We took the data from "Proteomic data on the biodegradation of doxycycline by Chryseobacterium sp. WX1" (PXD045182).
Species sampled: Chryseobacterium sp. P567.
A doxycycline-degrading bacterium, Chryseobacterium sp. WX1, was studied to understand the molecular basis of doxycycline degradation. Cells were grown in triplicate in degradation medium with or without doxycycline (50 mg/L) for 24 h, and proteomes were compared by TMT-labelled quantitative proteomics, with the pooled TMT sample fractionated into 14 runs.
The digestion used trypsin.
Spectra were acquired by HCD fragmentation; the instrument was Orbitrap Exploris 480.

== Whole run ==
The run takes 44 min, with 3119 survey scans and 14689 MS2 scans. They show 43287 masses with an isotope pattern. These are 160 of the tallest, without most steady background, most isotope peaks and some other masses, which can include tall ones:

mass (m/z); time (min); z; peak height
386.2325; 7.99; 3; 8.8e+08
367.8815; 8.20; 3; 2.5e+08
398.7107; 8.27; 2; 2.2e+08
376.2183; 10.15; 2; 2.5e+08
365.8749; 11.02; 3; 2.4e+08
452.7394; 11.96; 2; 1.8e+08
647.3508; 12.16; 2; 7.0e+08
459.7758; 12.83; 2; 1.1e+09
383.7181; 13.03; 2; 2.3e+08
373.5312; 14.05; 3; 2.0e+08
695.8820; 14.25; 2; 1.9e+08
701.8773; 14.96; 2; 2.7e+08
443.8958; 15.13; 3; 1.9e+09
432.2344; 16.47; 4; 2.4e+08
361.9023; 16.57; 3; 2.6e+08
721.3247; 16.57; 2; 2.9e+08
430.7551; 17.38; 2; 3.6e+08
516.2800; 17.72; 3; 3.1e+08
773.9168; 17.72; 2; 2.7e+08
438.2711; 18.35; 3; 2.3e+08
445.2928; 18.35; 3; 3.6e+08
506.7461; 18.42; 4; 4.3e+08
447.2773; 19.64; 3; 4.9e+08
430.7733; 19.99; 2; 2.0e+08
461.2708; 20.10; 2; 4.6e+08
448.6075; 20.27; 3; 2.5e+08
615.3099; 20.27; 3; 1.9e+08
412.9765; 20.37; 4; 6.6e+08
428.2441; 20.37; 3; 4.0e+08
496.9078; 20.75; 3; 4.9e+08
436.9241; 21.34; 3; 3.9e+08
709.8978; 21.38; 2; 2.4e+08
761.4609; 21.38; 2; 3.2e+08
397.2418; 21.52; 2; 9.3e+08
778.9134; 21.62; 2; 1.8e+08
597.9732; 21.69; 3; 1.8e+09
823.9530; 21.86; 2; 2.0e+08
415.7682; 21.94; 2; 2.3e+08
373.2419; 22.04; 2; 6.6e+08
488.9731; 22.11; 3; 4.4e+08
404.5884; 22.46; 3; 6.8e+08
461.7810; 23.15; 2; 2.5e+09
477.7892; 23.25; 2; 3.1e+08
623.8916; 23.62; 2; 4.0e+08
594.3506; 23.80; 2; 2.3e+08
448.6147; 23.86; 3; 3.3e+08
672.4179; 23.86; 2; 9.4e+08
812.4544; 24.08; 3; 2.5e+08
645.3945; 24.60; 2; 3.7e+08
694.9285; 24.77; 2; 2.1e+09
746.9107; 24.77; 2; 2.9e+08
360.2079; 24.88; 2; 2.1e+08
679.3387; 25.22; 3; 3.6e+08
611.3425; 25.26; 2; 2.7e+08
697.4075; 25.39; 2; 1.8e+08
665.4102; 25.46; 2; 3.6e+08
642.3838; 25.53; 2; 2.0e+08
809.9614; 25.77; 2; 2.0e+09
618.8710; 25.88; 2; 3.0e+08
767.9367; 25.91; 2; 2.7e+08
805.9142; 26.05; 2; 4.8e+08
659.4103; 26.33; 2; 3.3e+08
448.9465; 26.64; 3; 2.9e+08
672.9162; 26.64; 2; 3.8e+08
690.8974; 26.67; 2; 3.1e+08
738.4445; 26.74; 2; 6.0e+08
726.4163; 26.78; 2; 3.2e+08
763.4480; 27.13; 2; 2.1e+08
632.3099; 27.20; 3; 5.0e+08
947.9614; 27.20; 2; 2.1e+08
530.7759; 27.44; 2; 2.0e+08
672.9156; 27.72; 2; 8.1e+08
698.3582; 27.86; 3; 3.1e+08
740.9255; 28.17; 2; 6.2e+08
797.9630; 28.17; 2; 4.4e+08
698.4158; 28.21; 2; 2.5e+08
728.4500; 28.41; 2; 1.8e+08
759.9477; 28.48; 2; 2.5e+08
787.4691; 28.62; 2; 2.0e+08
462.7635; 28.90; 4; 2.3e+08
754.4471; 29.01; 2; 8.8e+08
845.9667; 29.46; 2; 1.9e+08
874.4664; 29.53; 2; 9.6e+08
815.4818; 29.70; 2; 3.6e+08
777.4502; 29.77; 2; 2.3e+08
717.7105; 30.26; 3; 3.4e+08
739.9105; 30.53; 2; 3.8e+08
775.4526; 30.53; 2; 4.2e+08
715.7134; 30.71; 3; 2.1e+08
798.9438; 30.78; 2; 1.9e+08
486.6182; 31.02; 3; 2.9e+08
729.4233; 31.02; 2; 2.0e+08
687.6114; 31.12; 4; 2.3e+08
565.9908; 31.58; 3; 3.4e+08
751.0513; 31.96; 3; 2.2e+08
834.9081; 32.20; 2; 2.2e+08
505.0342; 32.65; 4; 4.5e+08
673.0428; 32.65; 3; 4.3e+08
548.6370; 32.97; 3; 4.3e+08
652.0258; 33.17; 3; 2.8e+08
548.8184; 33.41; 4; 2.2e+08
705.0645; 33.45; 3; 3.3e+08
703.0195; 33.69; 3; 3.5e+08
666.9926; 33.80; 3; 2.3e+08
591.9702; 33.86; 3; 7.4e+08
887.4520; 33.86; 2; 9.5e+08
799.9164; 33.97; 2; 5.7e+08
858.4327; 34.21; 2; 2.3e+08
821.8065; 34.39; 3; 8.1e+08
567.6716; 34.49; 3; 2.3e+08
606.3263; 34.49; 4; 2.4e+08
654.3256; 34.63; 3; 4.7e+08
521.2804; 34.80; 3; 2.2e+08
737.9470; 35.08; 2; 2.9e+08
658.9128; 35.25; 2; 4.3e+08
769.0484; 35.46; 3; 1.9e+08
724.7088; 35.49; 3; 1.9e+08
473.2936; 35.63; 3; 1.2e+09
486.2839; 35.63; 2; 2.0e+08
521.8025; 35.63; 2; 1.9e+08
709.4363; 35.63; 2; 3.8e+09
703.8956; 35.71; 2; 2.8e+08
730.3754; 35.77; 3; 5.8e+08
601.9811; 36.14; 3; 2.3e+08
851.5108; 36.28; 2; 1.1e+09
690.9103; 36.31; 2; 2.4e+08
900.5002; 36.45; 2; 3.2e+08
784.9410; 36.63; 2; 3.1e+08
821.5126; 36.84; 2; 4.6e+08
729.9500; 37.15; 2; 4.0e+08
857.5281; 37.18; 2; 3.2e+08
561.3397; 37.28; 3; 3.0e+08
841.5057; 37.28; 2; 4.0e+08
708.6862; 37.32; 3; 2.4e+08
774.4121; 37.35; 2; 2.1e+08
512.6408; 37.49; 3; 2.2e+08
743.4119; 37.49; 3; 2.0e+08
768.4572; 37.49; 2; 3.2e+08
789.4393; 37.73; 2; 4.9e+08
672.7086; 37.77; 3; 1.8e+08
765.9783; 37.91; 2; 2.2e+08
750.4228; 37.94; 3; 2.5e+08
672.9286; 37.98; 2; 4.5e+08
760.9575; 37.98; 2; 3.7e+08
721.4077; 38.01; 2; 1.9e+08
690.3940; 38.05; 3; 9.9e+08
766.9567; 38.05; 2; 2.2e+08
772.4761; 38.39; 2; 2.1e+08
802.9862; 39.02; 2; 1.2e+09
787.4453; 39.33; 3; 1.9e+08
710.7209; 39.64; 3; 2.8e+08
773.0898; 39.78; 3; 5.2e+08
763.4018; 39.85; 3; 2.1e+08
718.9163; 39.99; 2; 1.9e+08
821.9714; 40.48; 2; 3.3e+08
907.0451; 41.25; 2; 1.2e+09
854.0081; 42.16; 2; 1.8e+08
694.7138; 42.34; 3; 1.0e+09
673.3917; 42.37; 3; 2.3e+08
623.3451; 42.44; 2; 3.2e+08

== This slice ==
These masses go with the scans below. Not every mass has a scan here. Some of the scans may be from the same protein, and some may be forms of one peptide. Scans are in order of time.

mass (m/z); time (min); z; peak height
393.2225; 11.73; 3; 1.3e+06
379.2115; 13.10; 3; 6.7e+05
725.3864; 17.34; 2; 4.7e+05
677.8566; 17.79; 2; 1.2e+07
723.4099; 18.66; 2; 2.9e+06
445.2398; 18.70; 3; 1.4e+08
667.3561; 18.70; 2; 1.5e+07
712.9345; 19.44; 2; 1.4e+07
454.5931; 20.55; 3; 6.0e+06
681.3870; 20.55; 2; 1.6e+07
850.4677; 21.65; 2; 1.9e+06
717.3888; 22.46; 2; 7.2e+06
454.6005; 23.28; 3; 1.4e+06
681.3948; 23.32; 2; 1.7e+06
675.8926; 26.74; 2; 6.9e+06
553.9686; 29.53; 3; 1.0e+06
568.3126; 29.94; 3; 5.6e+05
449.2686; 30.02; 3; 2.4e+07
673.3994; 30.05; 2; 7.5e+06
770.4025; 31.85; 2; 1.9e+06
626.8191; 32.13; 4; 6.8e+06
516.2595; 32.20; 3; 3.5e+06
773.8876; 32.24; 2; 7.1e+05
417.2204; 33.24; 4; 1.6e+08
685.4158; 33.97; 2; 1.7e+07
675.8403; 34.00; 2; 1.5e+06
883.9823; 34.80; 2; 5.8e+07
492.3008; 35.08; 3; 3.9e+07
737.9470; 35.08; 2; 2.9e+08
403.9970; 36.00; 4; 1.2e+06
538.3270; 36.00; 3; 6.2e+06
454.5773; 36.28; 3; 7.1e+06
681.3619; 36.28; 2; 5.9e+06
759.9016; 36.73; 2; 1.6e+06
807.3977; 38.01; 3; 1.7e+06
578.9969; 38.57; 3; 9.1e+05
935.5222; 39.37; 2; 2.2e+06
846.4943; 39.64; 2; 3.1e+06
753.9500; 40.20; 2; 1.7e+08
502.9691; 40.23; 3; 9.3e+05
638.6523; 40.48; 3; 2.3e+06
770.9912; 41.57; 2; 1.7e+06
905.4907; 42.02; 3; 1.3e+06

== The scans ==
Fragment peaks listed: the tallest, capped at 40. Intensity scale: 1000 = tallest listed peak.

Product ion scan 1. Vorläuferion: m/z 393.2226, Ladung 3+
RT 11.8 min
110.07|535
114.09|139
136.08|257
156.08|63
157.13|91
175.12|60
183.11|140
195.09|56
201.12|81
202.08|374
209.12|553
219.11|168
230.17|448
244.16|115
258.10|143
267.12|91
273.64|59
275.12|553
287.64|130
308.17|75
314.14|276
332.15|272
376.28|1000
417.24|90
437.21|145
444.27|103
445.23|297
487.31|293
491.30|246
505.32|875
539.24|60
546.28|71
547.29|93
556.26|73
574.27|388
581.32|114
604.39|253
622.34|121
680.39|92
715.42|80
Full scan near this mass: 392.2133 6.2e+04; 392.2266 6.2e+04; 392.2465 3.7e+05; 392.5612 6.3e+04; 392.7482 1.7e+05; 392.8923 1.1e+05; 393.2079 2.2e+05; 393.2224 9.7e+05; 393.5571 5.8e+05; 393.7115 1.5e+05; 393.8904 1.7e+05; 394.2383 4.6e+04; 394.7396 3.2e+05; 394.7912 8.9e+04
Peak identities:
110.07 H immonium
195.09 HG internal
230.17 cleaved tag
244.16 y2-H2O++
275.12 b2
287.64 b5++
308.17 HGI internal
314.14 b3-H2O
332.15 b3
376.28 y1
417.24 a4
437.21 HGIE internal
445.23 b4
487.31 y2-H2O
505.32 y2
546.28 a5
556.26 b5-H2O
574.27 b5
604.39 y3
715.42 y4-H2O
Sequence: HHGIEVEK[TMT6plex]
Probability: 99%

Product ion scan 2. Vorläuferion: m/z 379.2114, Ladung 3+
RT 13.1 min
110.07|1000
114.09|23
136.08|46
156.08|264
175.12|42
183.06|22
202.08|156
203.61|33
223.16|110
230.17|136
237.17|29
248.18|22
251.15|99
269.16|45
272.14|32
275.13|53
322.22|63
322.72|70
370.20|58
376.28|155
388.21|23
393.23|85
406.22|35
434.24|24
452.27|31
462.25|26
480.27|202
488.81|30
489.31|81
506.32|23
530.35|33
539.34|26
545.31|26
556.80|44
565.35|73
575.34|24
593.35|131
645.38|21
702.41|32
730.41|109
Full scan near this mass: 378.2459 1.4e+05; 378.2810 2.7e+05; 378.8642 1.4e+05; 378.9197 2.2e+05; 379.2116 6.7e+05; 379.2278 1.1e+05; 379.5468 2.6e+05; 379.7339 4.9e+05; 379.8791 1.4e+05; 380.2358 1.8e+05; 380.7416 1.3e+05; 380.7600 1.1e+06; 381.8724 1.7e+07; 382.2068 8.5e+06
Peak identities:
110.07 H immonium
136.08 Y immonium
156.08 y1
203.61 y3++
230.17 cleaved tag
251.15 y2-H2O
269.16 y2
272.14 y4++
275.13 HH internal
388.21 y3-H2O
393.23 b1
406.22 y3
434.24 b5++
452.27 a2
462.25 b2-H2O
480.27 b2
565.35 a3
575.34 b3-H2O
593.35 b3
702.41 a4
730.41 b4
Sequence: [TMT6plex]-YSLHHIH
Probability: 99%

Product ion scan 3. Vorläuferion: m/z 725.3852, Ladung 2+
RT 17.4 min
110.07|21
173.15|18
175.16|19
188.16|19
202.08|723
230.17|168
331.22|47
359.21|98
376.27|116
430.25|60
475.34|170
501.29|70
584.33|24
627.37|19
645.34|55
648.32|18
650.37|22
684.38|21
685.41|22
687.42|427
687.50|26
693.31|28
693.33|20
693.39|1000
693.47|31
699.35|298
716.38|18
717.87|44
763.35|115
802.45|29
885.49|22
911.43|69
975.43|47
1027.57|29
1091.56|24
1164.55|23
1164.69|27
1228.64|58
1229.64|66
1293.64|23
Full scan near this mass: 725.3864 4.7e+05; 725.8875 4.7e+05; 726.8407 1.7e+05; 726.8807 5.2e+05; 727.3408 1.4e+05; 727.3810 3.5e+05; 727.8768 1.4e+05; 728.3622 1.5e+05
Peak identities:
230.17 cleaved tag
331.22 a1
359.21 b1
376.27 y1
430.25 b2
475.34 y2
501.29 b3
584.33 b4-CH4SO
648.32 b4
687.42 y4
693.39 precursor-CH4SO++
699.35 b5-CH4SO
716.38 precursor-H2O++
763.35 b5
802.45 y5
885.49 y6-CH4SO
911.43 b7-CH4SO
975.43 b7
1027.57 y8-CH4SO
1091.56 y8
Sequence: [TMT6plex]-EAAM[Oxidation]DPDVK[TMT6plex]
Probability: 99%

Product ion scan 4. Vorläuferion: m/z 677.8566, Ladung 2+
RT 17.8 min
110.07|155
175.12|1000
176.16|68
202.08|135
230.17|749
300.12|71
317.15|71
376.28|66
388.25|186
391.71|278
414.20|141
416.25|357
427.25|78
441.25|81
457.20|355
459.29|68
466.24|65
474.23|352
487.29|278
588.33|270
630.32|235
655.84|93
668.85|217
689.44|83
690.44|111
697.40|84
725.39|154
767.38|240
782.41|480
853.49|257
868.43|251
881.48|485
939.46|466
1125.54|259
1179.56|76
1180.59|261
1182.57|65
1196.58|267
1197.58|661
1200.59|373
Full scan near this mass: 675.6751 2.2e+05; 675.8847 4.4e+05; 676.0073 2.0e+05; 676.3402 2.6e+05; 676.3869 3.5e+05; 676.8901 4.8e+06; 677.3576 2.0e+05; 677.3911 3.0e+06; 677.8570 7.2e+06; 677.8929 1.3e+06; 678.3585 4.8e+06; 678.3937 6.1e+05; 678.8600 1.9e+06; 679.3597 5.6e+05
Peak identities:
110.07 H immonium
175.12 y1
230.17 cleaved tag
300.12 PSD internal
388.25 a1
391.71 b5++
416.25 b1
441.25 b6++
457.20 y4-NH3
459.29 a2
474.23 y4
487.29 b2
588.33 b3
630.32 y6
668.85 precursor-H2O++
697.40 a4
725.39 b4
767.38 y7
782.41 b5
853.49 a6
868.43 y8
881.48 b6
939.46 y9
1180.59 b9
Sequence: [TMT6plex]-WATHGVPSDR
Probability: 99%

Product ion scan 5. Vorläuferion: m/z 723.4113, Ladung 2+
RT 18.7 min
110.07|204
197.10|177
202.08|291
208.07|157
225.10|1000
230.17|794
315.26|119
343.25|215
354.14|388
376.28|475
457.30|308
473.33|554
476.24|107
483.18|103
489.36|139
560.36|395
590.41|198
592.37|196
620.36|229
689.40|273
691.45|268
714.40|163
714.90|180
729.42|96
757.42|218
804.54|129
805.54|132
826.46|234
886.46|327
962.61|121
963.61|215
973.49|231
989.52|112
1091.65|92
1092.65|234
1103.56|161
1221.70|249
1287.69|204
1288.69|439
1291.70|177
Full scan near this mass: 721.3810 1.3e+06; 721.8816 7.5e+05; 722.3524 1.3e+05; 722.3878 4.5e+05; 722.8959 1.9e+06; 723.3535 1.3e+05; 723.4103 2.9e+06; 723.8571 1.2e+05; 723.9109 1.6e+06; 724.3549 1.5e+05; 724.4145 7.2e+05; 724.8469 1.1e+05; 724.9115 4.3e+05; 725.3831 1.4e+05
Peak identities:
110.07 H immonium
230.17 cleaved tag
315.26 a1
343.25 b1
354.14 HES internal
376.28 y1
457.30 b2
473.33 y2
560.36 y3
592.37 a3
620.36 b3
689.40 y4
714.40 precursor-H2O++
714.90 precursor-NH3++
729.42 a4
757.42 b4
826.46 y5
886.46 b5
973.49 b6
989.52 y6
1103.56 y7
Sequence: [TMT6plex]-LNYHESPK[TMT6plex]
Probability: 99%

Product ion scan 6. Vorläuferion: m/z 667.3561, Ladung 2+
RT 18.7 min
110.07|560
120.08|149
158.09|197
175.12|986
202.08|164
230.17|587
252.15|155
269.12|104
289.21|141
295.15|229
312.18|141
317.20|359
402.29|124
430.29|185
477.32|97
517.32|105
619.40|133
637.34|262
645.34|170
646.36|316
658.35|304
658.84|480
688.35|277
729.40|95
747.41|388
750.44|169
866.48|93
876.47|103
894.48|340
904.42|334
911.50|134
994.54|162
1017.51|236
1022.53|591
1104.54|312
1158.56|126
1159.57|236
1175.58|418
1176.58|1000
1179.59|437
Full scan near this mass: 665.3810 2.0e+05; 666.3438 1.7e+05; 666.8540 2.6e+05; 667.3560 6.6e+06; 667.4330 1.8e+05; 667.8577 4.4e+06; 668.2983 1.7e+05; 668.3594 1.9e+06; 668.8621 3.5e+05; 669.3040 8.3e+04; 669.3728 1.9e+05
Peak identities:
110.07 H immonium
120.08 F immonium
158.09 y1-NH3
175.12 y1
230.17 cleaved tag
289.21 a1
295.15 y2-NH3
312.18 y2
317.20 b1
402.29 a2
430.29 b2
517.32 b3
646.36 b4
658.35 precursor-H2O++
658.84 precursor-NH3++
688.35 y5
729.40 b5-H2O
747.41 b5
866.48 a6
876.47 b6-H2O
894.48 b6
904.42 y7
994.54 a7
1017.51 y8
1022.53 b7
Sequence: [TMT6plex]-SISETFQHR
Probability: 99%

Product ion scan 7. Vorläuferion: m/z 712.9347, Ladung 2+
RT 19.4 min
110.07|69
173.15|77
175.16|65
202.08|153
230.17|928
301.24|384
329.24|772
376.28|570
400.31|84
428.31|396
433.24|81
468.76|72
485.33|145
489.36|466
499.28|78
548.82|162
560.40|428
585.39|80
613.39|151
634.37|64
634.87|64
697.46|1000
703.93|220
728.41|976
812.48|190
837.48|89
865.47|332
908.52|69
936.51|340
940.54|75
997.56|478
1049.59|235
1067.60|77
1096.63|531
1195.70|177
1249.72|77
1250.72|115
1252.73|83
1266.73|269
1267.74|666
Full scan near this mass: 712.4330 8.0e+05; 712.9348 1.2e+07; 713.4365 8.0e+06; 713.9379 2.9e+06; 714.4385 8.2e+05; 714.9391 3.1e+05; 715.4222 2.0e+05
Peak identities:
110.07 H immonium
230.17 cleaved tag
301.24 a1
329.24 b1
376.28 y1
400.31 a2
428.31 b2
433.24 b6++
468.76 b7++
485.33 b3
489.36 y2
499.28 y7++
548.82 y8++
560.40 y3
585.39 a4
613.39 b4
697.46 y4
703.93 precursor-H2O++
728.41 b5
812.48 y5
837.48 a6
865.47 b6
908.52 a7
936.51 b7
940.54 y6
997.56 y7
1049.59 b8
1096.63 y8
Sequence: [TMT6plex]-VVGQDHALK[TMT6plex]
Probability: 99%

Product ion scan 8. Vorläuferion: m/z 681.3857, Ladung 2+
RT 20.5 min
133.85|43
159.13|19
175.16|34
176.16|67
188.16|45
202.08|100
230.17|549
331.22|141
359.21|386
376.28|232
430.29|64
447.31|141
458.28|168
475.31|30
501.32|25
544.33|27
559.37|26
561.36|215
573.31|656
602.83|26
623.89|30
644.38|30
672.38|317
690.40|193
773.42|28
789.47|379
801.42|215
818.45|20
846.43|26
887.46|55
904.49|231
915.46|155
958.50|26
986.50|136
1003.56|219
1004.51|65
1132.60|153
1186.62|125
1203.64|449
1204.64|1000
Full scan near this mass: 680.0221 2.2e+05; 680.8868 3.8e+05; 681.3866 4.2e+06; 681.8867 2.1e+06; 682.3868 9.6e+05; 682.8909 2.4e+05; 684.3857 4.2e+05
Peak identities:
230.17 cleaved tag
331.22 a1
359.21 b1
376.28 y1
430.29 a2
447.31 y2
458.28 b2
544.33 y3-NH3
561.36 y3
573.31 b3
644.38 a4
672.38 b4
690.40 y4
773.42 a5
789.47 y5
801.42 b5
887.46 y6-NH3
904.49 y6
915.46 b6
958.50 a7
986.50 b7
1003.56 y7
Sequence: [TMT6plex]-EVDVENAK[TMT6plex]
Probability: 99%

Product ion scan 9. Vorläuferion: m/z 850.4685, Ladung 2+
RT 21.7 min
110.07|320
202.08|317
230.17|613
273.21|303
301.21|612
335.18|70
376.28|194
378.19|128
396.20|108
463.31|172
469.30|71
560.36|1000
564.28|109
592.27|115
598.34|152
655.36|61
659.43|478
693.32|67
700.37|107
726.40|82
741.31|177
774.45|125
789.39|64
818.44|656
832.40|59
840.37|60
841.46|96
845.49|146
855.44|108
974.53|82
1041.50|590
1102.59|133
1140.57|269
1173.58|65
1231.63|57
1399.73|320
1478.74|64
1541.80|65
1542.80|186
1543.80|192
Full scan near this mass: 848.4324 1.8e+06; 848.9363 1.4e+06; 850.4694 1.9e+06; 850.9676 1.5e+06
Peak identities:
230.17 cleaved tag
273.21 a1
301.21 b1
376.28 y1
463.31 y2
469.30 b3
560.36 y3
598.34 b4
655.36 b5
659.43 y4
700.37 y12++
726.40 b6
774.45 y5
841.46 precursor-H2O++
845.49 y6
855.44 b7
974.53 y7
1041.50 b9
1102.59 y9
1140.57 b10
1231.63 y10
1399.73 y12
Sequence: [TMT6plex]-APAEGAEADVPSK[TMT6plex]
Probability: 99%

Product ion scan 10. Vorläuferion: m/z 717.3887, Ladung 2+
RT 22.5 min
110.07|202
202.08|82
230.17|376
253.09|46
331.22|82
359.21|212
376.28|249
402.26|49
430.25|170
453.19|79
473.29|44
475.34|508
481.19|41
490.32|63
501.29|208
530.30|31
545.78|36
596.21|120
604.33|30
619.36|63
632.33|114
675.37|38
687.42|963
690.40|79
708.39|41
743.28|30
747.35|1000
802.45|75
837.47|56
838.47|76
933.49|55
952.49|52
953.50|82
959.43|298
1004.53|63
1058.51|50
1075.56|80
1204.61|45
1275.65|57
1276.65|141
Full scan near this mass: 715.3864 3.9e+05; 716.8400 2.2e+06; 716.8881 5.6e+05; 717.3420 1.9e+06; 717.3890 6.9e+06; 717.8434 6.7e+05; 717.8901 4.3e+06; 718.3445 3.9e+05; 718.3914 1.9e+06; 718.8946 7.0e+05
Compared with scan 3, the neutral mass is about 15.99 Da lighter. Recurring here: scan 3's b1, b2, b3, y1, y2, y4 and y5. Moved by the same mass: that scan's b4 to 632.33, b5 to 747.35, b7 to 959.43, y8 to 1075.56.
Peak identities:
230.17 cleaved tag
331.22 a1
359.21 b1
376.28 y1
402.26 a2
430.25 b2
473.29 a3
475.34 y2
501.29 b3
604.33 a4
632.33 b4
687.42 y4
708.39 precursor-H2O++
747.35 b5
802.45 y5
933.49 y6
959.43 b7
1004.53 y7
1058.51 b8
1075.56 y8
Sequence: [TMT6plex]-EAAMDPDVK[TMT6plex]
Probability: 99%

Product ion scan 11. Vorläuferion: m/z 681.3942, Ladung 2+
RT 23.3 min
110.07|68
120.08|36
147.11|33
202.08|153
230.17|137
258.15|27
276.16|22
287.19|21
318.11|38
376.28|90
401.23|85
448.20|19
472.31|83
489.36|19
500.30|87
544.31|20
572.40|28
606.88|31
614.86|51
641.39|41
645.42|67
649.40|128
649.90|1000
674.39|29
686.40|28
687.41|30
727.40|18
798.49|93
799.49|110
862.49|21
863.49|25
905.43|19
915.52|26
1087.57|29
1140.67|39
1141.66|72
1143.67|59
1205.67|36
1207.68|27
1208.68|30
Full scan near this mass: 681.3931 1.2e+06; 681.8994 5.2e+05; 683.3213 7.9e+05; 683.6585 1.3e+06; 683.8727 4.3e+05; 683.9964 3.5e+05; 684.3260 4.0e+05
Peak identities:
230.17 cleaved tag
287.19 b1
376.28 y1
401.23 b2
472.31 a3
489.36 y2
500.30 b3
572.40 y3-CH4SO
649.40 precursor-CH4SO++
798.49 y5-CH4SO
862.49 y5
Sequence: [TMT6plex]-GNVPEM[Oxidation]LK[TMT6plex]
Probability: 90%

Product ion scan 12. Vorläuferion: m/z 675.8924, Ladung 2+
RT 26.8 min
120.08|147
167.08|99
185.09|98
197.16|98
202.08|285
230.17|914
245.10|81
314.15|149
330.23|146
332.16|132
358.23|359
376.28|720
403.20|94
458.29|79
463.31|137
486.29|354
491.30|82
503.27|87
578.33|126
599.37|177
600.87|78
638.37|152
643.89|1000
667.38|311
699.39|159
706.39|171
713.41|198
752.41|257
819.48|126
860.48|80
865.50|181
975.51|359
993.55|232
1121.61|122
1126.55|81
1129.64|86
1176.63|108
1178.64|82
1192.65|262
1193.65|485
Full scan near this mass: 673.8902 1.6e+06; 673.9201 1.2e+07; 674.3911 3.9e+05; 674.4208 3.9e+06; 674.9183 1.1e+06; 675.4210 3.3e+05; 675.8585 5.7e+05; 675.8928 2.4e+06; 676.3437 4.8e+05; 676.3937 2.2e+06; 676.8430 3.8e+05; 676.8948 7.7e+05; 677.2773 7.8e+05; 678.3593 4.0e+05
Peak identities:
120.08 F immonium
230.17 cleaved tag
330.23 a1
358.23 b1
376.28 y1
458.29 a2
486.29 b2
491.30 y2
599.37 b3
638.37 y3
667.38 precursor-NH3++
713.41 b4
752.41 y4
860.48 b5
865.50 y5
975.51 b6
Sequence: [TMT6plex]-QQLNFDK[TMT6plex]
Probability: 90%

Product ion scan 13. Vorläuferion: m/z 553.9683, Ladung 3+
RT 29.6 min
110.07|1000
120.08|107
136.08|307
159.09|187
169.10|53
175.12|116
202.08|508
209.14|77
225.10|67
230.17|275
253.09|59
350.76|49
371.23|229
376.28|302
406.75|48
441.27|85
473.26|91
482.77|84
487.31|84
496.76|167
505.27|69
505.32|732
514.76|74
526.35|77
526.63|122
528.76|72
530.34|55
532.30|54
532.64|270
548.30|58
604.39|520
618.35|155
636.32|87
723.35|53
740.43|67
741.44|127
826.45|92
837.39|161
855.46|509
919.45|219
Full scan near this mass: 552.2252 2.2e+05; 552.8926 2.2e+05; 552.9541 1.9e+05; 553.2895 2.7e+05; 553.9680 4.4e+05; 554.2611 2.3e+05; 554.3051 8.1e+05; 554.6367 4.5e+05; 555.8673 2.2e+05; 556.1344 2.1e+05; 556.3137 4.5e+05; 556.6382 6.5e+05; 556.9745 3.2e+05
Peak identities:
110.07 H immonium
159.09 W immonium
225.10 DH-CO internal
230.17 cleaved tag
253.09 DH internal
371.23 y4++
376.28 y1
441.27 b3-CH4SO
487.31 y2-H2O
505.27 b3
505.32 y2
528.76 b7++
532.64 precursor-CH4SO+++
604.39 y3
618.35 b4
740.43 b5-CH4SO
741.44 y4
855.46 b6-CH4SO
919.45 b6
Sequence: [TMT6plex]-M[Oxidation]AGIWDHVEK[TMT6plex]
Probability: 99%

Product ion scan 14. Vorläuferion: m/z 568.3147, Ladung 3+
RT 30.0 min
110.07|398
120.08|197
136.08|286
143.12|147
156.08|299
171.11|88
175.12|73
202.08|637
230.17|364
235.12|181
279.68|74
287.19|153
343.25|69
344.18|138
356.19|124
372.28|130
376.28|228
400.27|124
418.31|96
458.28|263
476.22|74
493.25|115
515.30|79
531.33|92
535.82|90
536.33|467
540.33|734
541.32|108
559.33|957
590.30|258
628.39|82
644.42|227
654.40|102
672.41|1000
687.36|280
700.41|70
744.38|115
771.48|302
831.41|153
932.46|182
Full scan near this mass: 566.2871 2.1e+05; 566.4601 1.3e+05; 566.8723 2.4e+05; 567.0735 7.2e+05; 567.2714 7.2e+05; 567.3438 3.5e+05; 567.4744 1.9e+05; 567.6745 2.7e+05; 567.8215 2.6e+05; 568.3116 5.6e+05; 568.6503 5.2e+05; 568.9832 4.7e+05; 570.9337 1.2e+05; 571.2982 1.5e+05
Peak identities:
110.07 H immonium
156.08 y1
230.17 cleaved tag
235.12 PH internal
343.25 b1
344.18 y6++
356.19 y3
458.28 b2
493.25 y4
531.33 a3
541.32 b3-H2O
559.33 b3
590.30 y5
644.42 a4
654.40 b4-H2O
672.41 b4
687.36 y6
744.38 y7
771.48 b5
831.41 y8
932.46 y9
Sequence: [TMT6plex]-IDTIVTSGPPHSLH
Probability: 99%

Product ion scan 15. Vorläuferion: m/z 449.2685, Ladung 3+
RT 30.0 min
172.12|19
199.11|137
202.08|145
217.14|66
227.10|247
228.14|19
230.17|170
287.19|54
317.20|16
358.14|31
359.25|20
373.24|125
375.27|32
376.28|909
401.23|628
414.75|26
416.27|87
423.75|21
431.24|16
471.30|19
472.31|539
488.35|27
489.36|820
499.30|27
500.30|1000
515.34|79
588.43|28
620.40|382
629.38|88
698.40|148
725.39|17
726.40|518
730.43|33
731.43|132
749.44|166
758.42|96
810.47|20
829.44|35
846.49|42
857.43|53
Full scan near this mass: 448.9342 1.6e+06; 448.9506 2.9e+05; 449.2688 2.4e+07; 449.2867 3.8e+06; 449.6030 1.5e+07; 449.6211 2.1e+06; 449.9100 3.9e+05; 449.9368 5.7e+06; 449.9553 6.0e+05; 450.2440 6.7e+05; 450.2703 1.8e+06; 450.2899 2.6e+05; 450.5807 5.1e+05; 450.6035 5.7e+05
Compared with scan 11, this peptide measures about 15.99 Da lighter. Recurring here: scan 11's b1, b2, b3, y1 and y2. Shifted by that mass: that scan's y5 to 846.49.
Peak identities:
199.11 PE-CO internal
227.10 PE internal
230.17 cleaved tag
287.19 b1
358.14 PEM internal
359.25 y1-NH3
373.24 a2
376.28 y1
401.23 b2
414.75 y5-H2O++
423.75 y5++
472.31 a3
489.36 y2
500.30 b3
620.40 y3
698.40 a5
726.40 b5
731.43 y4-H2O
749.44 y4
829.44 a6
846.49 y5
857.43 b6
Sequence: [TMT6plex]-GNVPEMLK[TMT6plex]
Probability: 99%
Likely co-fragmented peptide: [TMT6plex]-SVVNEVIK[TMT6plex] (3+), giving b2 416.27, b3 515.34, y3 588.43, b4 629.38, b5 758.42

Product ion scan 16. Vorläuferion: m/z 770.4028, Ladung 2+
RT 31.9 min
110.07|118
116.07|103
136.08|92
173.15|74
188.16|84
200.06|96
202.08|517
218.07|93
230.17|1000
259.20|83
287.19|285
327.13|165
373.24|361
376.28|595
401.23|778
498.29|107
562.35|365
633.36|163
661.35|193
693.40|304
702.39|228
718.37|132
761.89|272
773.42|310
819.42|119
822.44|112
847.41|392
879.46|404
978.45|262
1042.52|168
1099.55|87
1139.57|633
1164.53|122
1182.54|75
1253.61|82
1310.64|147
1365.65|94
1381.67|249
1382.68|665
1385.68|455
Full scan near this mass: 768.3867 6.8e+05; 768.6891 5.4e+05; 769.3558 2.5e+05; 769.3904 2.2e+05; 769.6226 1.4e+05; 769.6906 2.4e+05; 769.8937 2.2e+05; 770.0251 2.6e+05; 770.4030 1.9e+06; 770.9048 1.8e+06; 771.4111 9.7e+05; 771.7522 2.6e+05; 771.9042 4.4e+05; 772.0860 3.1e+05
Peak identities:
136.08 Y immonium
230.17 cleaved tag
259.20 a1
287.19 b1
373.24 a2
376.28 y1
401.23 b2
498.29 b3
562.35 y2
633.36 a4
661.35 b4
693.40 y3
718.37 b5
761.89 precursor-NH3++
819.42 a6
822.44 y4
847.41 b6
879.46 y5
978.45 b7
1042.52 y6
1139.57 y7
1164.53 b8
1253.61 y8
Sequence: [TMT6plex]-GNPYGEMWK[TMT6plex]
Probability: 99%

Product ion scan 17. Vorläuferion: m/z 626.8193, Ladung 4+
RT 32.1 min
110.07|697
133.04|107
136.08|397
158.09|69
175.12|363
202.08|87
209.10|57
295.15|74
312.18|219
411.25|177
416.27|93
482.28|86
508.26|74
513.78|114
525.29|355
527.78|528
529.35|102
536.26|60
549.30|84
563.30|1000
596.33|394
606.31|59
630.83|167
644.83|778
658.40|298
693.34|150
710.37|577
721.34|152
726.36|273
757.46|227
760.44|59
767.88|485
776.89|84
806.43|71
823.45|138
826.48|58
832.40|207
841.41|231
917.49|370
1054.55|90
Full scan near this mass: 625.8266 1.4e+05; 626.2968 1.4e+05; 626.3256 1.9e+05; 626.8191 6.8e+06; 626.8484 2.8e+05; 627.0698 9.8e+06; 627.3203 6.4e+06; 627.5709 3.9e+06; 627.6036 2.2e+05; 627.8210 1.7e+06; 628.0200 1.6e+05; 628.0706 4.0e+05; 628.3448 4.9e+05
Peak identities:
110.07 H immonium
133.04 C(cam) immonium
136.08 Y immonium
158.09 y1-NH3
175.12 y1
209.10 HA internal
295.15 y2-NH3
312.18 y2
411.25 y3
416.27 b2
508.26 y4-NH3
525.29 y4
527.78 b7++
529.35 b3
563.30 b8++
596.33 y5
644.83 b9++
658.40 b4
693.34 y6-NH3
710.37 y6
726.36 b10++
757.46 b5
767.88 b11-H2O++
776.89 b11++
806.43 y7-NH3
823.45 y7
832.40 b12-H2O++
841.41 b12++
917.49 b6
1054.55 b7
Sequence: [TMT6plex]-SVLEVC[Carbamidomethyl]HAYYTELNANVHR
Probability: 50%
Not ruled out: [TMT6plex]-SVLEVC[Carbamidomethyl]HAYYTEINANVHR, 50%
I/L variants: identical fragment masses.

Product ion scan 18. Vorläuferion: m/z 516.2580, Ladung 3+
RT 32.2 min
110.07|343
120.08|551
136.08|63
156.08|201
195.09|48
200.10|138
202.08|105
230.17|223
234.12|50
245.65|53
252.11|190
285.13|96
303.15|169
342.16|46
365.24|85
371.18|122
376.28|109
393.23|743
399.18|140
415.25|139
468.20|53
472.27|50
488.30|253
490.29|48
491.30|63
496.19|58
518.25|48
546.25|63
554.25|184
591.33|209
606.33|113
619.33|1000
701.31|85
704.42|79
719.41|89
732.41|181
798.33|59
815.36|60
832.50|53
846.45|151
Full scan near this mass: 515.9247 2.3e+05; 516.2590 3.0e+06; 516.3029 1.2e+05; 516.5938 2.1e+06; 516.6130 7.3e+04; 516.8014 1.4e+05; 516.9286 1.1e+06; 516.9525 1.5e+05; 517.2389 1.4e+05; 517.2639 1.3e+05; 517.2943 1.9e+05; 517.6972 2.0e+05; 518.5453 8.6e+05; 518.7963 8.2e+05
Peak identities:
110.07 H immonium
120.08 F immonium
136.08 Y immonium
156.08 y1
195.09 GH internal
230.17 cleaved tag
252.11 GGH internal
285.13 y2-H2O
303.15 y2
342.16 GHF internal
365.24 a1
393.23 b1
399.18 FGGH internal
472.27 b2-H2O
490.29 b2
554.25 y5
591.33 a3
619.33 b3
701.31 y6
704.42 a4
732.41 b4
798.33 y7-NH3
815.36 y7
846.45 b5
Sequence: [TMT6plex]-YPEINFGGHFH
Probability: 99%

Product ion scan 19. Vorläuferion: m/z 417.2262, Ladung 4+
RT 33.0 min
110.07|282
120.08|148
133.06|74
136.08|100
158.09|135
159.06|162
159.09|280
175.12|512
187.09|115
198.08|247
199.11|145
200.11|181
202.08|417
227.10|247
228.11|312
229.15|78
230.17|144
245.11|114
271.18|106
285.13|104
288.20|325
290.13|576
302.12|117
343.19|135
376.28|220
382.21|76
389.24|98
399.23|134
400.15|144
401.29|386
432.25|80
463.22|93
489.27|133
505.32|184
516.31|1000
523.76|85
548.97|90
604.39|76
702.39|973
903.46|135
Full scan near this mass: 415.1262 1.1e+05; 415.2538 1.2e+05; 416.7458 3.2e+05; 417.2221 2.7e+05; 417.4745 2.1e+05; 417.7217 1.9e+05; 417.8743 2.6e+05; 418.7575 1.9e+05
Peak identities:
110.07 H immonium
159.09 W immonium
230.17 cleaved tag
376.28 y1
432.25 b2
489.27 b3
505.32 y2
523.76 y6-H2O++
604.39 y3
Sequence: [TMT6plex]-MAGIWDHVEK[TMT6plex] with a sodium ion in place of a proton (+21.982 Da); the site is not settled
Probability: 40%

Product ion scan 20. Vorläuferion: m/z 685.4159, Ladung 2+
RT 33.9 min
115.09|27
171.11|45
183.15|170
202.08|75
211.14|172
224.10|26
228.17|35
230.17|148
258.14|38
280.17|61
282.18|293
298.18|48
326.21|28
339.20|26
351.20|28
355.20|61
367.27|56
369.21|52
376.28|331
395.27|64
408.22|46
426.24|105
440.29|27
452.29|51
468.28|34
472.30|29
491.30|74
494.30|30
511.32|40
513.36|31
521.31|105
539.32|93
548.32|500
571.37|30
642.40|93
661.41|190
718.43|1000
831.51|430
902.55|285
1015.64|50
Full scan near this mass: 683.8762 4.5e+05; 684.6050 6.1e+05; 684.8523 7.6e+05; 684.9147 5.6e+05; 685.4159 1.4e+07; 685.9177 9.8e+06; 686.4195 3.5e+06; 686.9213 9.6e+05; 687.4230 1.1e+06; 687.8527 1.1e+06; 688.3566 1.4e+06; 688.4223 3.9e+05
Peak identities:
171.11 b2
183.15 PL-CO internal
211.14 PL internal
230.17 cleaved tag
258.14 b3
280.17 SPL-H2O internal
282.18 PLA internal
298.18 SPL internal
355.20 b4
369.21 SPLA internal
376.28 y1
395.27 PLAI internal
440.29 a5
452.29 PLAIG internal
468.28 b5
491.30 y2
511.32 a6
521.31 b6-H2O
539.32 b6
548.32 y3
661.41 y4
718.43 y5
831.51 y6
902.55 y7
1015.64 y8
Sequence: LGSPLAIGIGDK[TMT6plex]
Probability: 99%

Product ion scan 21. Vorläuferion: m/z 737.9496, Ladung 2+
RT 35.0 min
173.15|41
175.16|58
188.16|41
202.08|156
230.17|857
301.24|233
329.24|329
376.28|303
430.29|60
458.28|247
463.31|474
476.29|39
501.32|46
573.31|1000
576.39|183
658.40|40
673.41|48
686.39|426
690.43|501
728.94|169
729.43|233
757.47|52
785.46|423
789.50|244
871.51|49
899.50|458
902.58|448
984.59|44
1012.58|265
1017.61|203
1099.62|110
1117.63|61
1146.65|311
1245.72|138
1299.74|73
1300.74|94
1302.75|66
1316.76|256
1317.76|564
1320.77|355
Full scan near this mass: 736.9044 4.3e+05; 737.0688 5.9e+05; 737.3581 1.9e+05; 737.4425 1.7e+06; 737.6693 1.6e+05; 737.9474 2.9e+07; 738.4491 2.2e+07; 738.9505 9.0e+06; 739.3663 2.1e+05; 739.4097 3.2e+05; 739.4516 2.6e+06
Peak identities:
230.17 cleaved tag
301.24 a1
329.24 b1
376.28 y1
430.29 a2
458.28 b2
463.31 y2
573.31 b3
576.39 y3
658.40 a4
673.41 y4-NH3
686.39 b4
690.43 y4
728.94 precursor-H2O++
729.43 precursor-NH3++
757.47 a5
785.46 b5
789.50 y5
871.51 a6
899.50 b6
902.58 y6
984.59 a7
1012.58 b7
1017.61 y7
1099.62 b8
1146.65 y8
Sequence: [TMT6plex]-VEDLVNISK[TMT6plex]
Probability: 99%

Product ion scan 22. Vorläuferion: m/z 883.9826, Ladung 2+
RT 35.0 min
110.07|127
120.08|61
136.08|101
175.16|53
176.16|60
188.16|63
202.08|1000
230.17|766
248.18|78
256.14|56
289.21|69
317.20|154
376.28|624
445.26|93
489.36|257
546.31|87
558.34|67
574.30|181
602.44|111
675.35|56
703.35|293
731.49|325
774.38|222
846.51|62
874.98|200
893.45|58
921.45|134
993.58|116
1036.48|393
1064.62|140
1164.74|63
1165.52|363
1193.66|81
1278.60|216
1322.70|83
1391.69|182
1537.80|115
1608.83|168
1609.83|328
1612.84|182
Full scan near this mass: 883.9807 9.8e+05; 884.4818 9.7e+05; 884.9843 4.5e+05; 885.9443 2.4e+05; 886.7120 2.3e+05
Peak identities:
120.08 F immonium
230.17 cleaved tag
289.21 a1
317.20 b1
376.28 y1
445.26 b2
489.36 y2
546.31 a3
574.30 b3
602.44 y3
675.35 a4
703.35 b4
731.49 y4
774.38 b5
846.51 y5
874.98 precursor-H2O++
893.45 a6
921.45 b6
993.58 y6
1036.48 b7
1064.62 y7
1165.52 b8
1193.66 y8
1278.60 b9
1322.70 y9
1391.69 b10
Sequence: [TMT6plex]-SQEEAFDEIIK[TMT6plex]
Probability: 99%

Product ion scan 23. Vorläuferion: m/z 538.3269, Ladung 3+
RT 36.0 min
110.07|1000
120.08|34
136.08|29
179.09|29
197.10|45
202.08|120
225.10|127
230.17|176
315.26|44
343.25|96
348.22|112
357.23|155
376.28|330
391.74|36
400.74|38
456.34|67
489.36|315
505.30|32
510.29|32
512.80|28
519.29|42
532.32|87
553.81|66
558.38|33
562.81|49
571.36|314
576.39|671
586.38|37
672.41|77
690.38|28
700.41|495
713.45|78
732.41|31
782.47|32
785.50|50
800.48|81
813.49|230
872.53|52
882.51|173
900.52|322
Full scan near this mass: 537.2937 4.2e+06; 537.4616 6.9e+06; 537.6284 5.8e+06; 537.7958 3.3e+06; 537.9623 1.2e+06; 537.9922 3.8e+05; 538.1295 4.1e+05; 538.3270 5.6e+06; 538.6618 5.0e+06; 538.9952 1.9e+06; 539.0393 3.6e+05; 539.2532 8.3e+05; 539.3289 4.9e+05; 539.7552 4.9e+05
Peak identities:
110.07 H immonium
197.10 SH-CO internal
225.10 SH internal
230.17 cleaved tag
315.26 a1
343.25 b1
348.22 y4-H2O++
357.23 y4++
376.28 y1
391.74 y5-H2O++
400.74 y5++
456.34 b2
489.36 y2
510.29 b7-H2O++
512.80 y7-H2O++
519.29 b7++
532.32 precursor-H2O+++
553.81 b8-H2O++
558.38 y3-H2O
562.81 b8++
571.36 b3
576.39 y3
672.41 a4
700.41 b4
713.45 y4
782.47 y5-H2O
785.50 a5
800.48 y5
813.49 b5
872.53 a6
882.51 b6-H2O
900.52 b6
Sequence: [TMT6plex]-IIDELSHSIK[TMT6plex]
Probability: 99%

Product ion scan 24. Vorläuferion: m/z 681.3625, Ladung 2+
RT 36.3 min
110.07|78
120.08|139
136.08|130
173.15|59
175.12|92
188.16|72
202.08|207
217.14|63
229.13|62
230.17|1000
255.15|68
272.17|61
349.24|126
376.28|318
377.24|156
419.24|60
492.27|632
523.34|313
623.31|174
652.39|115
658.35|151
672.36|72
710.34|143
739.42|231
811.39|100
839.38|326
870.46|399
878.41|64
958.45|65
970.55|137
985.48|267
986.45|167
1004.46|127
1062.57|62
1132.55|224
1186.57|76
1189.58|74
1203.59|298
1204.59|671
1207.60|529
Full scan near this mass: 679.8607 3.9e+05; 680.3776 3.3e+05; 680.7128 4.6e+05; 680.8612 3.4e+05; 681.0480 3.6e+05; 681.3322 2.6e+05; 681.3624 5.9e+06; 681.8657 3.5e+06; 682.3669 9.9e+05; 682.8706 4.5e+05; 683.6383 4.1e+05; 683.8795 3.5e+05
Peak identities:
120.08 F immonium
230.17 cleaved tag
349.24 a1
376.28 y1
377.24 b1
492.27 b2
523.34 y2
623.31 b3
652.39 y3
672.36 precursor-H2O++
710.34 b4
739.42 y4
811.39 a5
839.38 b5
870.46 y5
958.45 a6
985.48 y6
986.45 b6
Sequence: [TMT6plex]-FDMSEFK[TMT6plex]
Probability: 99%

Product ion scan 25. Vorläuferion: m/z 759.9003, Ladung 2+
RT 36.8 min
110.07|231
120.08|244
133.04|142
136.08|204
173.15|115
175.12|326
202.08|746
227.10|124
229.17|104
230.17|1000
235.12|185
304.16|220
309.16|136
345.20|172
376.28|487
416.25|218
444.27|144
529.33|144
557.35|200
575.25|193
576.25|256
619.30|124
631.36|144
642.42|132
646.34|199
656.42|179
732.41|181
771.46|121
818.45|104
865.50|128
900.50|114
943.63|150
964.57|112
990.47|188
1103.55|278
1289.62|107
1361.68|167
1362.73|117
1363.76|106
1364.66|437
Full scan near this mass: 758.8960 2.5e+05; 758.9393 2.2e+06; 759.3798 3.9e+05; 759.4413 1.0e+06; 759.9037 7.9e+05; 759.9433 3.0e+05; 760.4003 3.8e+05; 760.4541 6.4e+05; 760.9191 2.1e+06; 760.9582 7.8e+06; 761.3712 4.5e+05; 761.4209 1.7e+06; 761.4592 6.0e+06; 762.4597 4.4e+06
Peak identities:
133.04 C(cam) immonium
175.12 y1
230.17 cleaved tag
416.25 b1
529.33 b2
619.30 y5
642.42 b3
771.46 b4
900.50 b5
990.47 y8
1103.55 y9
Sequence: [TMT6plex]-WLLEEGNC[Carbamidomethyl]LR
Probability: 99%

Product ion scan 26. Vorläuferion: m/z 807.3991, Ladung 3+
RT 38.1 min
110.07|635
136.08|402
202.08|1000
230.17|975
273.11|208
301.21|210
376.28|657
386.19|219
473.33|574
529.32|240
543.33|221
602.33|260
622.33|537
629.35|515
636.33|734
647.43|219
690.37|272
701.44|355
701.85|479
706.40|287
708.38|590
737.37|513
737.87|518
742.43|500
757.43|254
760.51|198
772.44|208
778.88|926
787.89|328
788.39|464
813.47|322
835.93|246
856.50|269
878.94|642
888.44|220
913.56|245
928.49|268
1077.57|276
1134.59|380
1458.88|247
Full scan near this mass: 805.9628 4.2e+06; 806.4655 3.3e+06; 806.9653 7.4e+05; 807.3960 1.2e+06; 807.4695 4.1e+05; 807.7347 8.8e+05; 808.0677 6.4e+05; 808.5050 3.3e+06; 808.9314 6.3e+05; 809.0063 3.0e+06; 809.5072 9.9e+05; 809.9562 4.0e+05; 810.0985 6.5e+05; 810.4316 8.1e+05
Peak identities:
110.07 H immonium
136.08 Y immonium
230.17 cleaved tag
543.33 b3
636.33 b9++
701.85 b10++
706.40 b4
737.37 b11++
737.87 b11++ iso1
778.88 b12-H2O++
787.89 b12++
788.39 b12++ iso1
878.94 b14-H2O++
1077.57 b7
1134.59 b8
Sequence: [TMT6plex]-EAIYLEEGHMATISLENGVD
Probability: 90%

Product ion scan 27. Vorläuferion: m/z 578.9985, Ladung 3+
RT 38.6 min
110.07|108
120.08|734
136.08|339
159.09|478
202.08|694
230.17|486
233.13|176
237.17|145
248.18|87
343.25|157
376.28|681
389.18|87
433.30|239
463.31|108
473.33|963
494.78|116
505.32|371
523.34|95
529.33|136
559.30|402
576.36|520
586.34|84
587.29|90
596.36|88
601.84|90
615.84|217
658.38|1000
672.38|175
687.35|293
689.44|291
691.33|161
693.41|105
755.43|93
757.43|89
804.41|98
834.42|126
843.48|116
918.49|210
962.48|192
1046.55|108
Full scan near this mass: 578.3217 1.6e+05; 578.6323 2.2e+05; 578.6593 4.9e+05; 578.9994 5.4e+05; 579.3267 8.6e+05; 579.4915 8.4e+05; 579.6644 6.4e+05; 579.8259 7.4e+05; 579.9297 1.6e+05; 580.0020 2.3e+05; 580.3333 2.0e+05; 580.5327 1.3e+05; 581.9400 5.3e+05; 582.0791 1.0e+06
Peak identities:
136.08 Y immonium
159.09 W immonium
230.17 cleaved tag
343.25 b1
376.28 y1
389.18 PYQ internal
505.32 y2
529.33 b2
576.36 y3
658.38 b3
689.44 y4
755.43 b4
918.49 b5
1046.55 b6
Sequence: [TMT6plex]-IWEPYQLAEK[TMT6plex]
Probability: 99%

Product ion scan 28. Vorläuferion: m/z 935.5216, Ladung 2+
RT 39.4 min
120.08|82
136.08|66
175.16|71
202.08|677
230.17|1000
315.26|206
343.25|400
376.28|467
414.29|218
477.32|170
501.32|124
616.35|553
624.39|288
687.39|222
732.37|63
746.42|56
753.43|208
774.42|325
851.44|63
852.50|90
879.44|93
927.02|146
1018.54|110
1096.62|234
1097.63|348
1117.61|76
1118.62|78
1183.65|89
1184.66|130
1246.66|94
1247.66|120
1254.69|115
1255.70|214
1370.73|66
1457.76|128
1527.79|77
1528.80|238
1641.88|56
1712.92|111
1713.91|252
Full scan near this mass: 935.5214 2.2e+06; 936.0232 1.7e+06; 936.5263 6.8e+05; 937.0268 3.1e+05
Peak identities:
120.08 F immonium
230.17 cleaved tag
315.26 a1
343.25 b1
376.28 y1
414.29 b2
477.32 y2
501.32 b3
616.35 b4
624.39 y3
687.39 b5
746.42 a6
753.43 y4
774.42 b6
852.50 y5
927.02 precursor-NH3++
1018.54 b8
1096.62 y7
1117.61 b9
1118.62 b9 iso1
1183.65 y8
1184.66 y8 iso1
1246.66 b10
1247.66 b10 iso1
1254.69 y9
1527.79 y12
Sequence: [TMT6plex]-IASDASPFVEFTK[TMT6plex]
Probability: 99%

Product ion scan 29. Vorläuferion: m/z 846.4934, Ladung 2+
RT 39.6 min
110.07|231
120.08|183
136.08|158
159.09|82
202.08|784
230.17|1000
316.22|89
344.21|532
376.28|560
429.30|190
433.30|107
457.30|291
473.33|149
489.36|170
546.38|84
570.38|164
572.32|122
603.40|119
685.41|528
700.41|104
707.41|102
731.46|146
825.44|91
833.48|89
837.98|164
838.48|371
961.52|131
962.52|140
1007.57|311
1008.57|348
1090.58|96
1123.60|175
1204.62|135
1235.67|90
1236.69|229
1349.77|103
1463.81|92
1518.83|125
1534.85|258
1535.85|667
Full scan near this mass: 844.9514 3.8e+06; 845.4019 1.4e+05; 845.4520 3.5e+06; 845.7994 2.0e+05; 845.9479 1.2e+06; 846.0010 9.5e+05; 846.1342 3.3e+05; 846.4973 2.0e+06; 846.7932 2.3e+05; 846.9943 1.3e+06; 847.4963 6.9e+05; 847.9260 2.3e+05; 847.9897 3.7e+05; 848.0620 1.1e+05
Peak identities:
120.08 F immonium
230.17 cleaved tag
316.22 a1
344.21 b1
376.28 y1
429.30 a2
457.30 b2
489.36 y2
570.38 b3
603.40 y3
685.41 b4
731.46 y4
837.98 precursor-NH3++
961.52 b6
962.52 b6 iso1
1007.57 y6
1008.57 y6 iso1
Sequence: [TMT6plex]-NILDFEQNLK[TMT6plex]
Probability: 99%

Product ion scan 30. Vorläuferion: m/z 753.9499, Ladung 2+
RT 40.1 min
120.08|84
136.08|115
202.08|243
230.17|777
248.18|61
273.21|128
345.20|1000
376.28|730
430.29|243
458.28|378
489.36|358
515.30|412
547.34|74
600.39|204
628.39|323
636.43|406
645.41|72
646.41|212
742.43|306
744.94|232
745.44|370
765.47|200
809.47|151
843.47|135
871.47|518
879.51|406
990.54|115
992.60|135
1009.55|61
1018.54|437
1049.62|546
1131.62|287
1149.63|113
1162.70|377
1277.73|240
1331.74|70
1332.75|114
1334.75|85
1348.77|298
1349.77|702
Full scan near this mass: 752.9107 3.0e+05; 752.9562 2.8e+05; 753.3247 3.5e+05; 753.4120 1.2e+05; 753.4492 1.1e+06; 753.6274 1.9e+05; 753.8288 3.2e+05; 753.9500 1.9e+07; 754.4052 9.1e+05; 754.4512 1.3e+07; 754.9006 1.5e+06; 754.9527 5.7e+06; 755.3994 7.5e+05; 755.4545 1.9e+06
Peak identities:
120.08 F immonium
230.17 cleaved tag
345.20 b1
376.28 y1
430.29 a2
458.28 b2
489.36 y2
515.30 b3
600.39 a4
628.39 b4
636.43 y3
742.43 b5
744.94 precursor-H2O++
745.44 precursor-NH3++
765.47 y4
843.47 a6
871.47 b6
879.51 y5
990.54 a7
992.60 y6
1018.54 b7
1049.62 y7
1131.62 b8
1162.70 y8
Sequence: [TMT6plex]-DIGLNEFLK[TMT6plex]
Probability: 99%

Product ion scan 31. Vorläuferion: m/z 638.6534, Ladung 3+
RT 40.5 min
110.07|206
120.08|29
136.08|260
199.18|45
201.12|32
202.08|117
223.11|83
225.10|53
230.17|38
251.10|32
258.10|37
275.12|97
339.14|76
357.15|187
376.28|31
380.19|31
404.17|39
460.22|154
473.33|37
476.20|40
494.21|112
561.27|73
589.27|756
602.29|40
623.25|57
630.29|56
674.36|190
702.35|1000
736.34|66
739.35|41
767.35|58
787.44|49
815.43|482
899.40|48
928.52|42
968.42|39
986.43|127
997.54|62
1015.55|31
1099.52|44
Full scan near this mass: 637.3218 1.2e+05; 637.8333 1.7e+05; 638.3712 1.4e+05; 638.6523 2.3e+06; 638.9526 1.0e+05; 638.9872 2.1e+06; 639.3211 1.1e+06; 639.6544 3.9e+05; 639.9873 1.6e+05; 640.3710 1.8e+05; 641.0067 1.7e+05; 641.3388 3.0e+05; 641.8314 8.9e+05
Peak identities:
110.07 H immonium
136.08 Y immonium
201.12 IS internal
223.11 SY-CO internal
225.10 HS internal
230.17 cleaved tag
251.10 SY internal
275.12 HH internal
339.14 y3-H2O
357.15 y3
380.19 LEH internal
404.17 EHH internal
460.22 b2
476.20 y4-H2O
494.21 y4
561.27 a3
589.27 b3
623.25 y5
674.36 a4
702.35 b4
736.34 y6
787.44 a5
815.43 b5
899.40 y7
928.52 b6
968.42 y8-H2O
986.43 y8
997.54 b7-H2O
1015.55 b7
1099.52 y9
Sequence: [TMT6plex]-DDEIIISYLEHHSN
Probability: 99%

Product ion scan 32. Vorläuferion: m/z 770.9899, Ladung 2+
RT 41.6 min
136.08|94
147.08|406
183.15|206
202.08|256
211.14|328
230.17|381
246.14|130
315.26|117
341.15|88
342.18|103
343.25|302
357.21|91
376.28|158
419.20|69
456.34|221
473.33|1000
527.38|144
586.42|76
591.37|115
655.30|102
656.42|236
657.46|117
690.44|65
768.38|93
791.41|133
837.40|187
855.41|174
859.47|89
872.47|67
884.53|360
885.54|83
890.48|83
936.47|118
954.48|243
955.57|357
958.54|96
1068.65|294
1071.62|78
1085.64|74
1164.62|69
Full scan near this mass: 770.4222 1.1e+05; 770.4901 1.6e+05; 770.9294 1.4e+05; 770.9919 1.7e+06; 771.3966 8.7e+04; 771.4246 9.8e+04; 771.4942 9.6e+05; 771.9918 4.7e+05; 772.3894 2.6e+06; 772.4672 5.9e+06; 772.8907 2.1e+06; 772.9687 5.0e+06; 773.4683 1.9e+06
Peak identities:
183.15 IP-CO internal
211.14 IP internal
230.17 cleaved tag
315.26 a1
343.25 b1
376.28 y1
456.34 b2
473.33 y2
527.38 b3
586.42 y3
656.42 b4
884.53 b6
955.57 b7
1068.65 b8
1085.64 y8
Sequence: [TMT6plex]-LIAELDAIPK[TMT6plex]
Probability: 99%

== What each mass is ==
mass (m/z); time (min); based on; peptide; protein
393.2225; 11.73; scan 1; HHGIEVEK[TMT6plex]; ATP-dependent Clp protease ATP-binding subunit (A0A411DN71)
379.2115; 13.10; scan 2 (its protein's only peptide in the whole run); [TMT6plex]-YSLHHIH; PRTase ComF-like (A0AAD1DXT6) (rests on one peptide)
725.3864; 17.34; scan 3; [TMT6plex]-EAAM[Oxidation]DPDVK[TMT6plex]; ppk1
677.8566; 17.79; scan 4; [TMT6plex]-WATHGVPSDR; glmS
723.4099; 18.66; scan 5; [TMT6plex]-LNYHESPK[TMT6plex]; LysR family transcriptional regulator (A0A411DNW0)
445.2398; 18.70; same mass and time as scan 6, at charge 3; [TMT6plex]-SISETFQHR; Hydroxymethylglutaryl-CoA lyase (A0A1Z3W6E8)
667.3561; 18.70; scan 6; [TMT6plex]-SISETFQHR; Hydroxymethylglutaryl-CoA lyase (A0A1Z3W6E8)
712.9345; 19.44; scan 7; [TMT6plex]-VVGQDHALK[TMT6plex]; ATP-dependent Clp protease ATP-binding subunit (A0A411DN71)
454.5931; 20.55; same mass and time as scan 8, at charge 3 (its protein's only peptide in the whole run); [TMT6plex]-EVDVENAK[TMT6plex]; HlyD family secretion protein (A0A411DIT9) (rests on one peptide)
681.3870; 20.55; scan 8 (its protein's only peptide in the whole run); [TMT6plex]-EVDVENAK[TMT6plex]; HlyD family secretion protein (A0A411DIT9) (rests on one peptide)
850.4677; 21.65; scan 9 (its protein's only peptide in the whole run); [TMT6plex]-APAEGAEADVPSK[TMT6plex]; (Fe-S)-binding protein (A0A411DP28) (rests on one peptide)
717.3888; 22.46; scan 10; [TMT6plex]-EAAMDPDVK[TMT6plex]; ppk1
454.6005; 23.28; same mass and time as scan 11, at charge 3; [TMT6plex]-GNVPEM[Oxidation]LK[TMT6plex]; ATP-dependent Clp protease ATP-binding subunit (A0A411DN71)
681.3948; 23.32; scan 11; [TMT6plex]-GNVPEM[Oxidation]LK[TMT6plex]; ATP-dependent Clp protease ATP-binding subunit (A0A411DN71)
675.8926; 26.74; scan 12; [TMT6plex]-QQLNFDK[TMT6plex]; ppk1
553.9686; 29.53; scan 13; [TMT6plex]-M[Oxidation]AGIWDHVEK[TMT6plex]; glmS
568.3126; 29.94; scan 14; [TMT6plex]-IDTIVTSGPPHSLH; Glycosyl transferase family 1 (A0A411DJ33)
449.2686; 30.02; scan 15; [TMT6plex]-GNVPEMLK[TMT6plex]; ATP-dependent Clp protease ATP-binding subunit (A0A411DN71)
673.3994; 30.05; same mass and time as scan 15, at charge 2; [TMT6plex]-GNVPEMLK[TMT6plex]; ATP-dependent Clp protease ATP-binding subunit (A0A411DN71)
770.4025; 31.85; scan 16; [TMT6plex]-GNPYGEMWK[TMT6plex]; Hydroxymethylglutaryl-CoA lyase (A0A1Z3W6E8)
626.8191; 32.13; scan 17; [TMT6plex]-SVLEVC[Carbamidomethyl]HAYYTELNANVHR (I or L uncertain); Cysteine desulfurase (A0A411DRL3)
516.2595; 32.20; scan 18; [TMT6plex]-YPEINFGGHFH; Hydroxymethylglutaryl-CoA lyase (A0A1Z3W6E8)
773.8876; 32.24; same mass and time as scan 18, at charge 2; [TMT6plex]-YPEINFGGHFH; Hydroxymethylglutaryl-CoA lyase (A0A1Z3W6E8)
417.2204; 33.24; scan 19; [TMT6plex]-MAGIWDHVEK[TMT6plex] plus a sodium ion in place of a proton (+21.982 Da), site not determined (only a guess); glmS, if the peptide is right
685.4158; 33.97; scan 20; LGSPLAIGIGDK[TMT6plex]; glmS
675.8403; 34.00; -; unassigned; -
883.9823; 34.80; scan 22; [TMT6plex]-SQEEAFDEIIK[TMT6plex]; Hydroxymethylglutaryl-CoA lyase (A0A1Z3W6E8)
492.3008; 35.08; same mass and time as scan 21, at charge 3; [TMT6plex]-VEDLVNISK[TMT6plex]; glmS
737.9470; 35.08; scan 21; [TMT6plex]-VEDLVNISK[TMT6plex]; glmS
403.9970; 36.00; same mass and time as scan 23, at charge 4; [TMT6plex]-IIDELSHSIK[TMT6plex]; LysR family transcriptional regulator (A0A411DNW0)
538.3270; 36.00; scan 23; [TMT6plex]-IIDELSHSIK[TMT6plex]; LysR family transcriptional regulator (A0A411DNW0)
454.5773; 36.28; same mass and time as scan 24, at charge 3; [TMT6plex]-FDMSEFK[TMT6plex]; ATP-dependent Clp protease ATP-binding subunit (A0A411DN71)
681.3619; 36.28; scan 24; [TMT6plex]-FDMSEFK[TMT6plex]; ATP-dependent Clp protease ATP-binding subunit (A0A411DN71)
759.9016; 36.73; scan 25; [TMT6plex]-WLLEEGNC[Carbamidomethyl]LR; LysR family transcriptional regulator (A0A411DNW0)
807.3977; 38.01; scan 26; [TMT6plex]-EAIYLEEGHMATISLENGVD; glmS
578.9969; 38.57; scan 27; [TMT6plex]-IWEPYQLAEK[TMT6plex]; Glycosyl transferase family 1 (A0A411DJ33)
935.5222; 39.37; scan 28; [TMT6plex]-IASDASPFVEFTK[TMT6plex]; glmS
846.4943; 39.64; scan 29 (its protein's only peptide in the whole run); [TMT6plex]-NILDFEQNLK[TMT6plex]; TolC family protein (A0A411DI96) (rests on one peptide)
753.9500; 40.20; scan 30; [TMT6plex]-DIGLNEFLK[TMT6plex]; ATP-dependent Clp protease ATP-binding subunit (A0A411DN71)
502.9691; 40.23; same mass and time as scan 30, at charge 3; [TMT6plex]-DIGLNEFLK[TMT6plex]; ATP-dependent Clp protease ATP-binding subunit (A0A411DN71)
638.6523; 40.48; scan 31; [TMT6plex]-DDEIIISYLEHHSN; Cysteine desulfurase (A0A411DRL3)
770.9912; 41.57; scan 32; [TMT6plex]-LIAELDAIPK[TMT6plex]; glmS
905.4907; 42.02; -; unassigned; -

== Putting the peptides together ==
- Scans 1, 7, 11, 15, 24 and 30: 5 peptides of ATP-dependent Clp protease ATP-binding subunit (EU348_11715, A0A411DN71, Chryseobacterium indologenes). These scans cover residues 42-50, 238-245, 369-376, 541-549 and 603-609 of its 832 residues.
- Scans 3, 10 and 12: 2 peptides of Polyphosphate kinase (ppk1, A0A411DJF4, Chryseobacterium indologenes). These scans cover residues 88-94 and 358-366 of its 690 residues.
- Scans 4, 13, 20, 21, 26, 28 and 32: 7 peptides of Glutamine--fructose-6-phosphate aminotransferase [isomerizing] (glmS, A0A411DPV4, Chryseobacterium indologenes). These scans cover residues 52-60, 75-84, 179-190, 194-226, 287-296 and 441-450 of its 617 residues. Scan 19 may belong here too.
- Scans 5, 23 and 25: 3 peptides of LysR family transcriptional regulator (EU348_13060, A0A411DNW0, Chryseobacterium indologenes). These scans cover residues 193-202, 285-294 and 301-308 of its 316 residues.
- Scans 6, 16, 18 and 22: 4 peptides of Hydroxymethylglutaryl-CoA lyase (EG352_15390, A0A1Z3W6E8, Chryseobacterium indologenes). These scans cover residues 98-106, 111-121, 142-150 and 194-204 of its 282 residues.
- Scans 14 and 27: 2 peptides of Glycosyl transferase family 1 (EU348_03915, A0A411DJ33, Chryseobacterium indologenes). These scans cover residues 70-79 and 138-151 of its 437 residues.
- Scans 17 and 31: 2 peptides of Cysteine desulfurase (EU348_18160, A0A411DRL3, Chryseobacterium indologenes). These scans cover residues 37-55 and 111-124 of its 406 residues.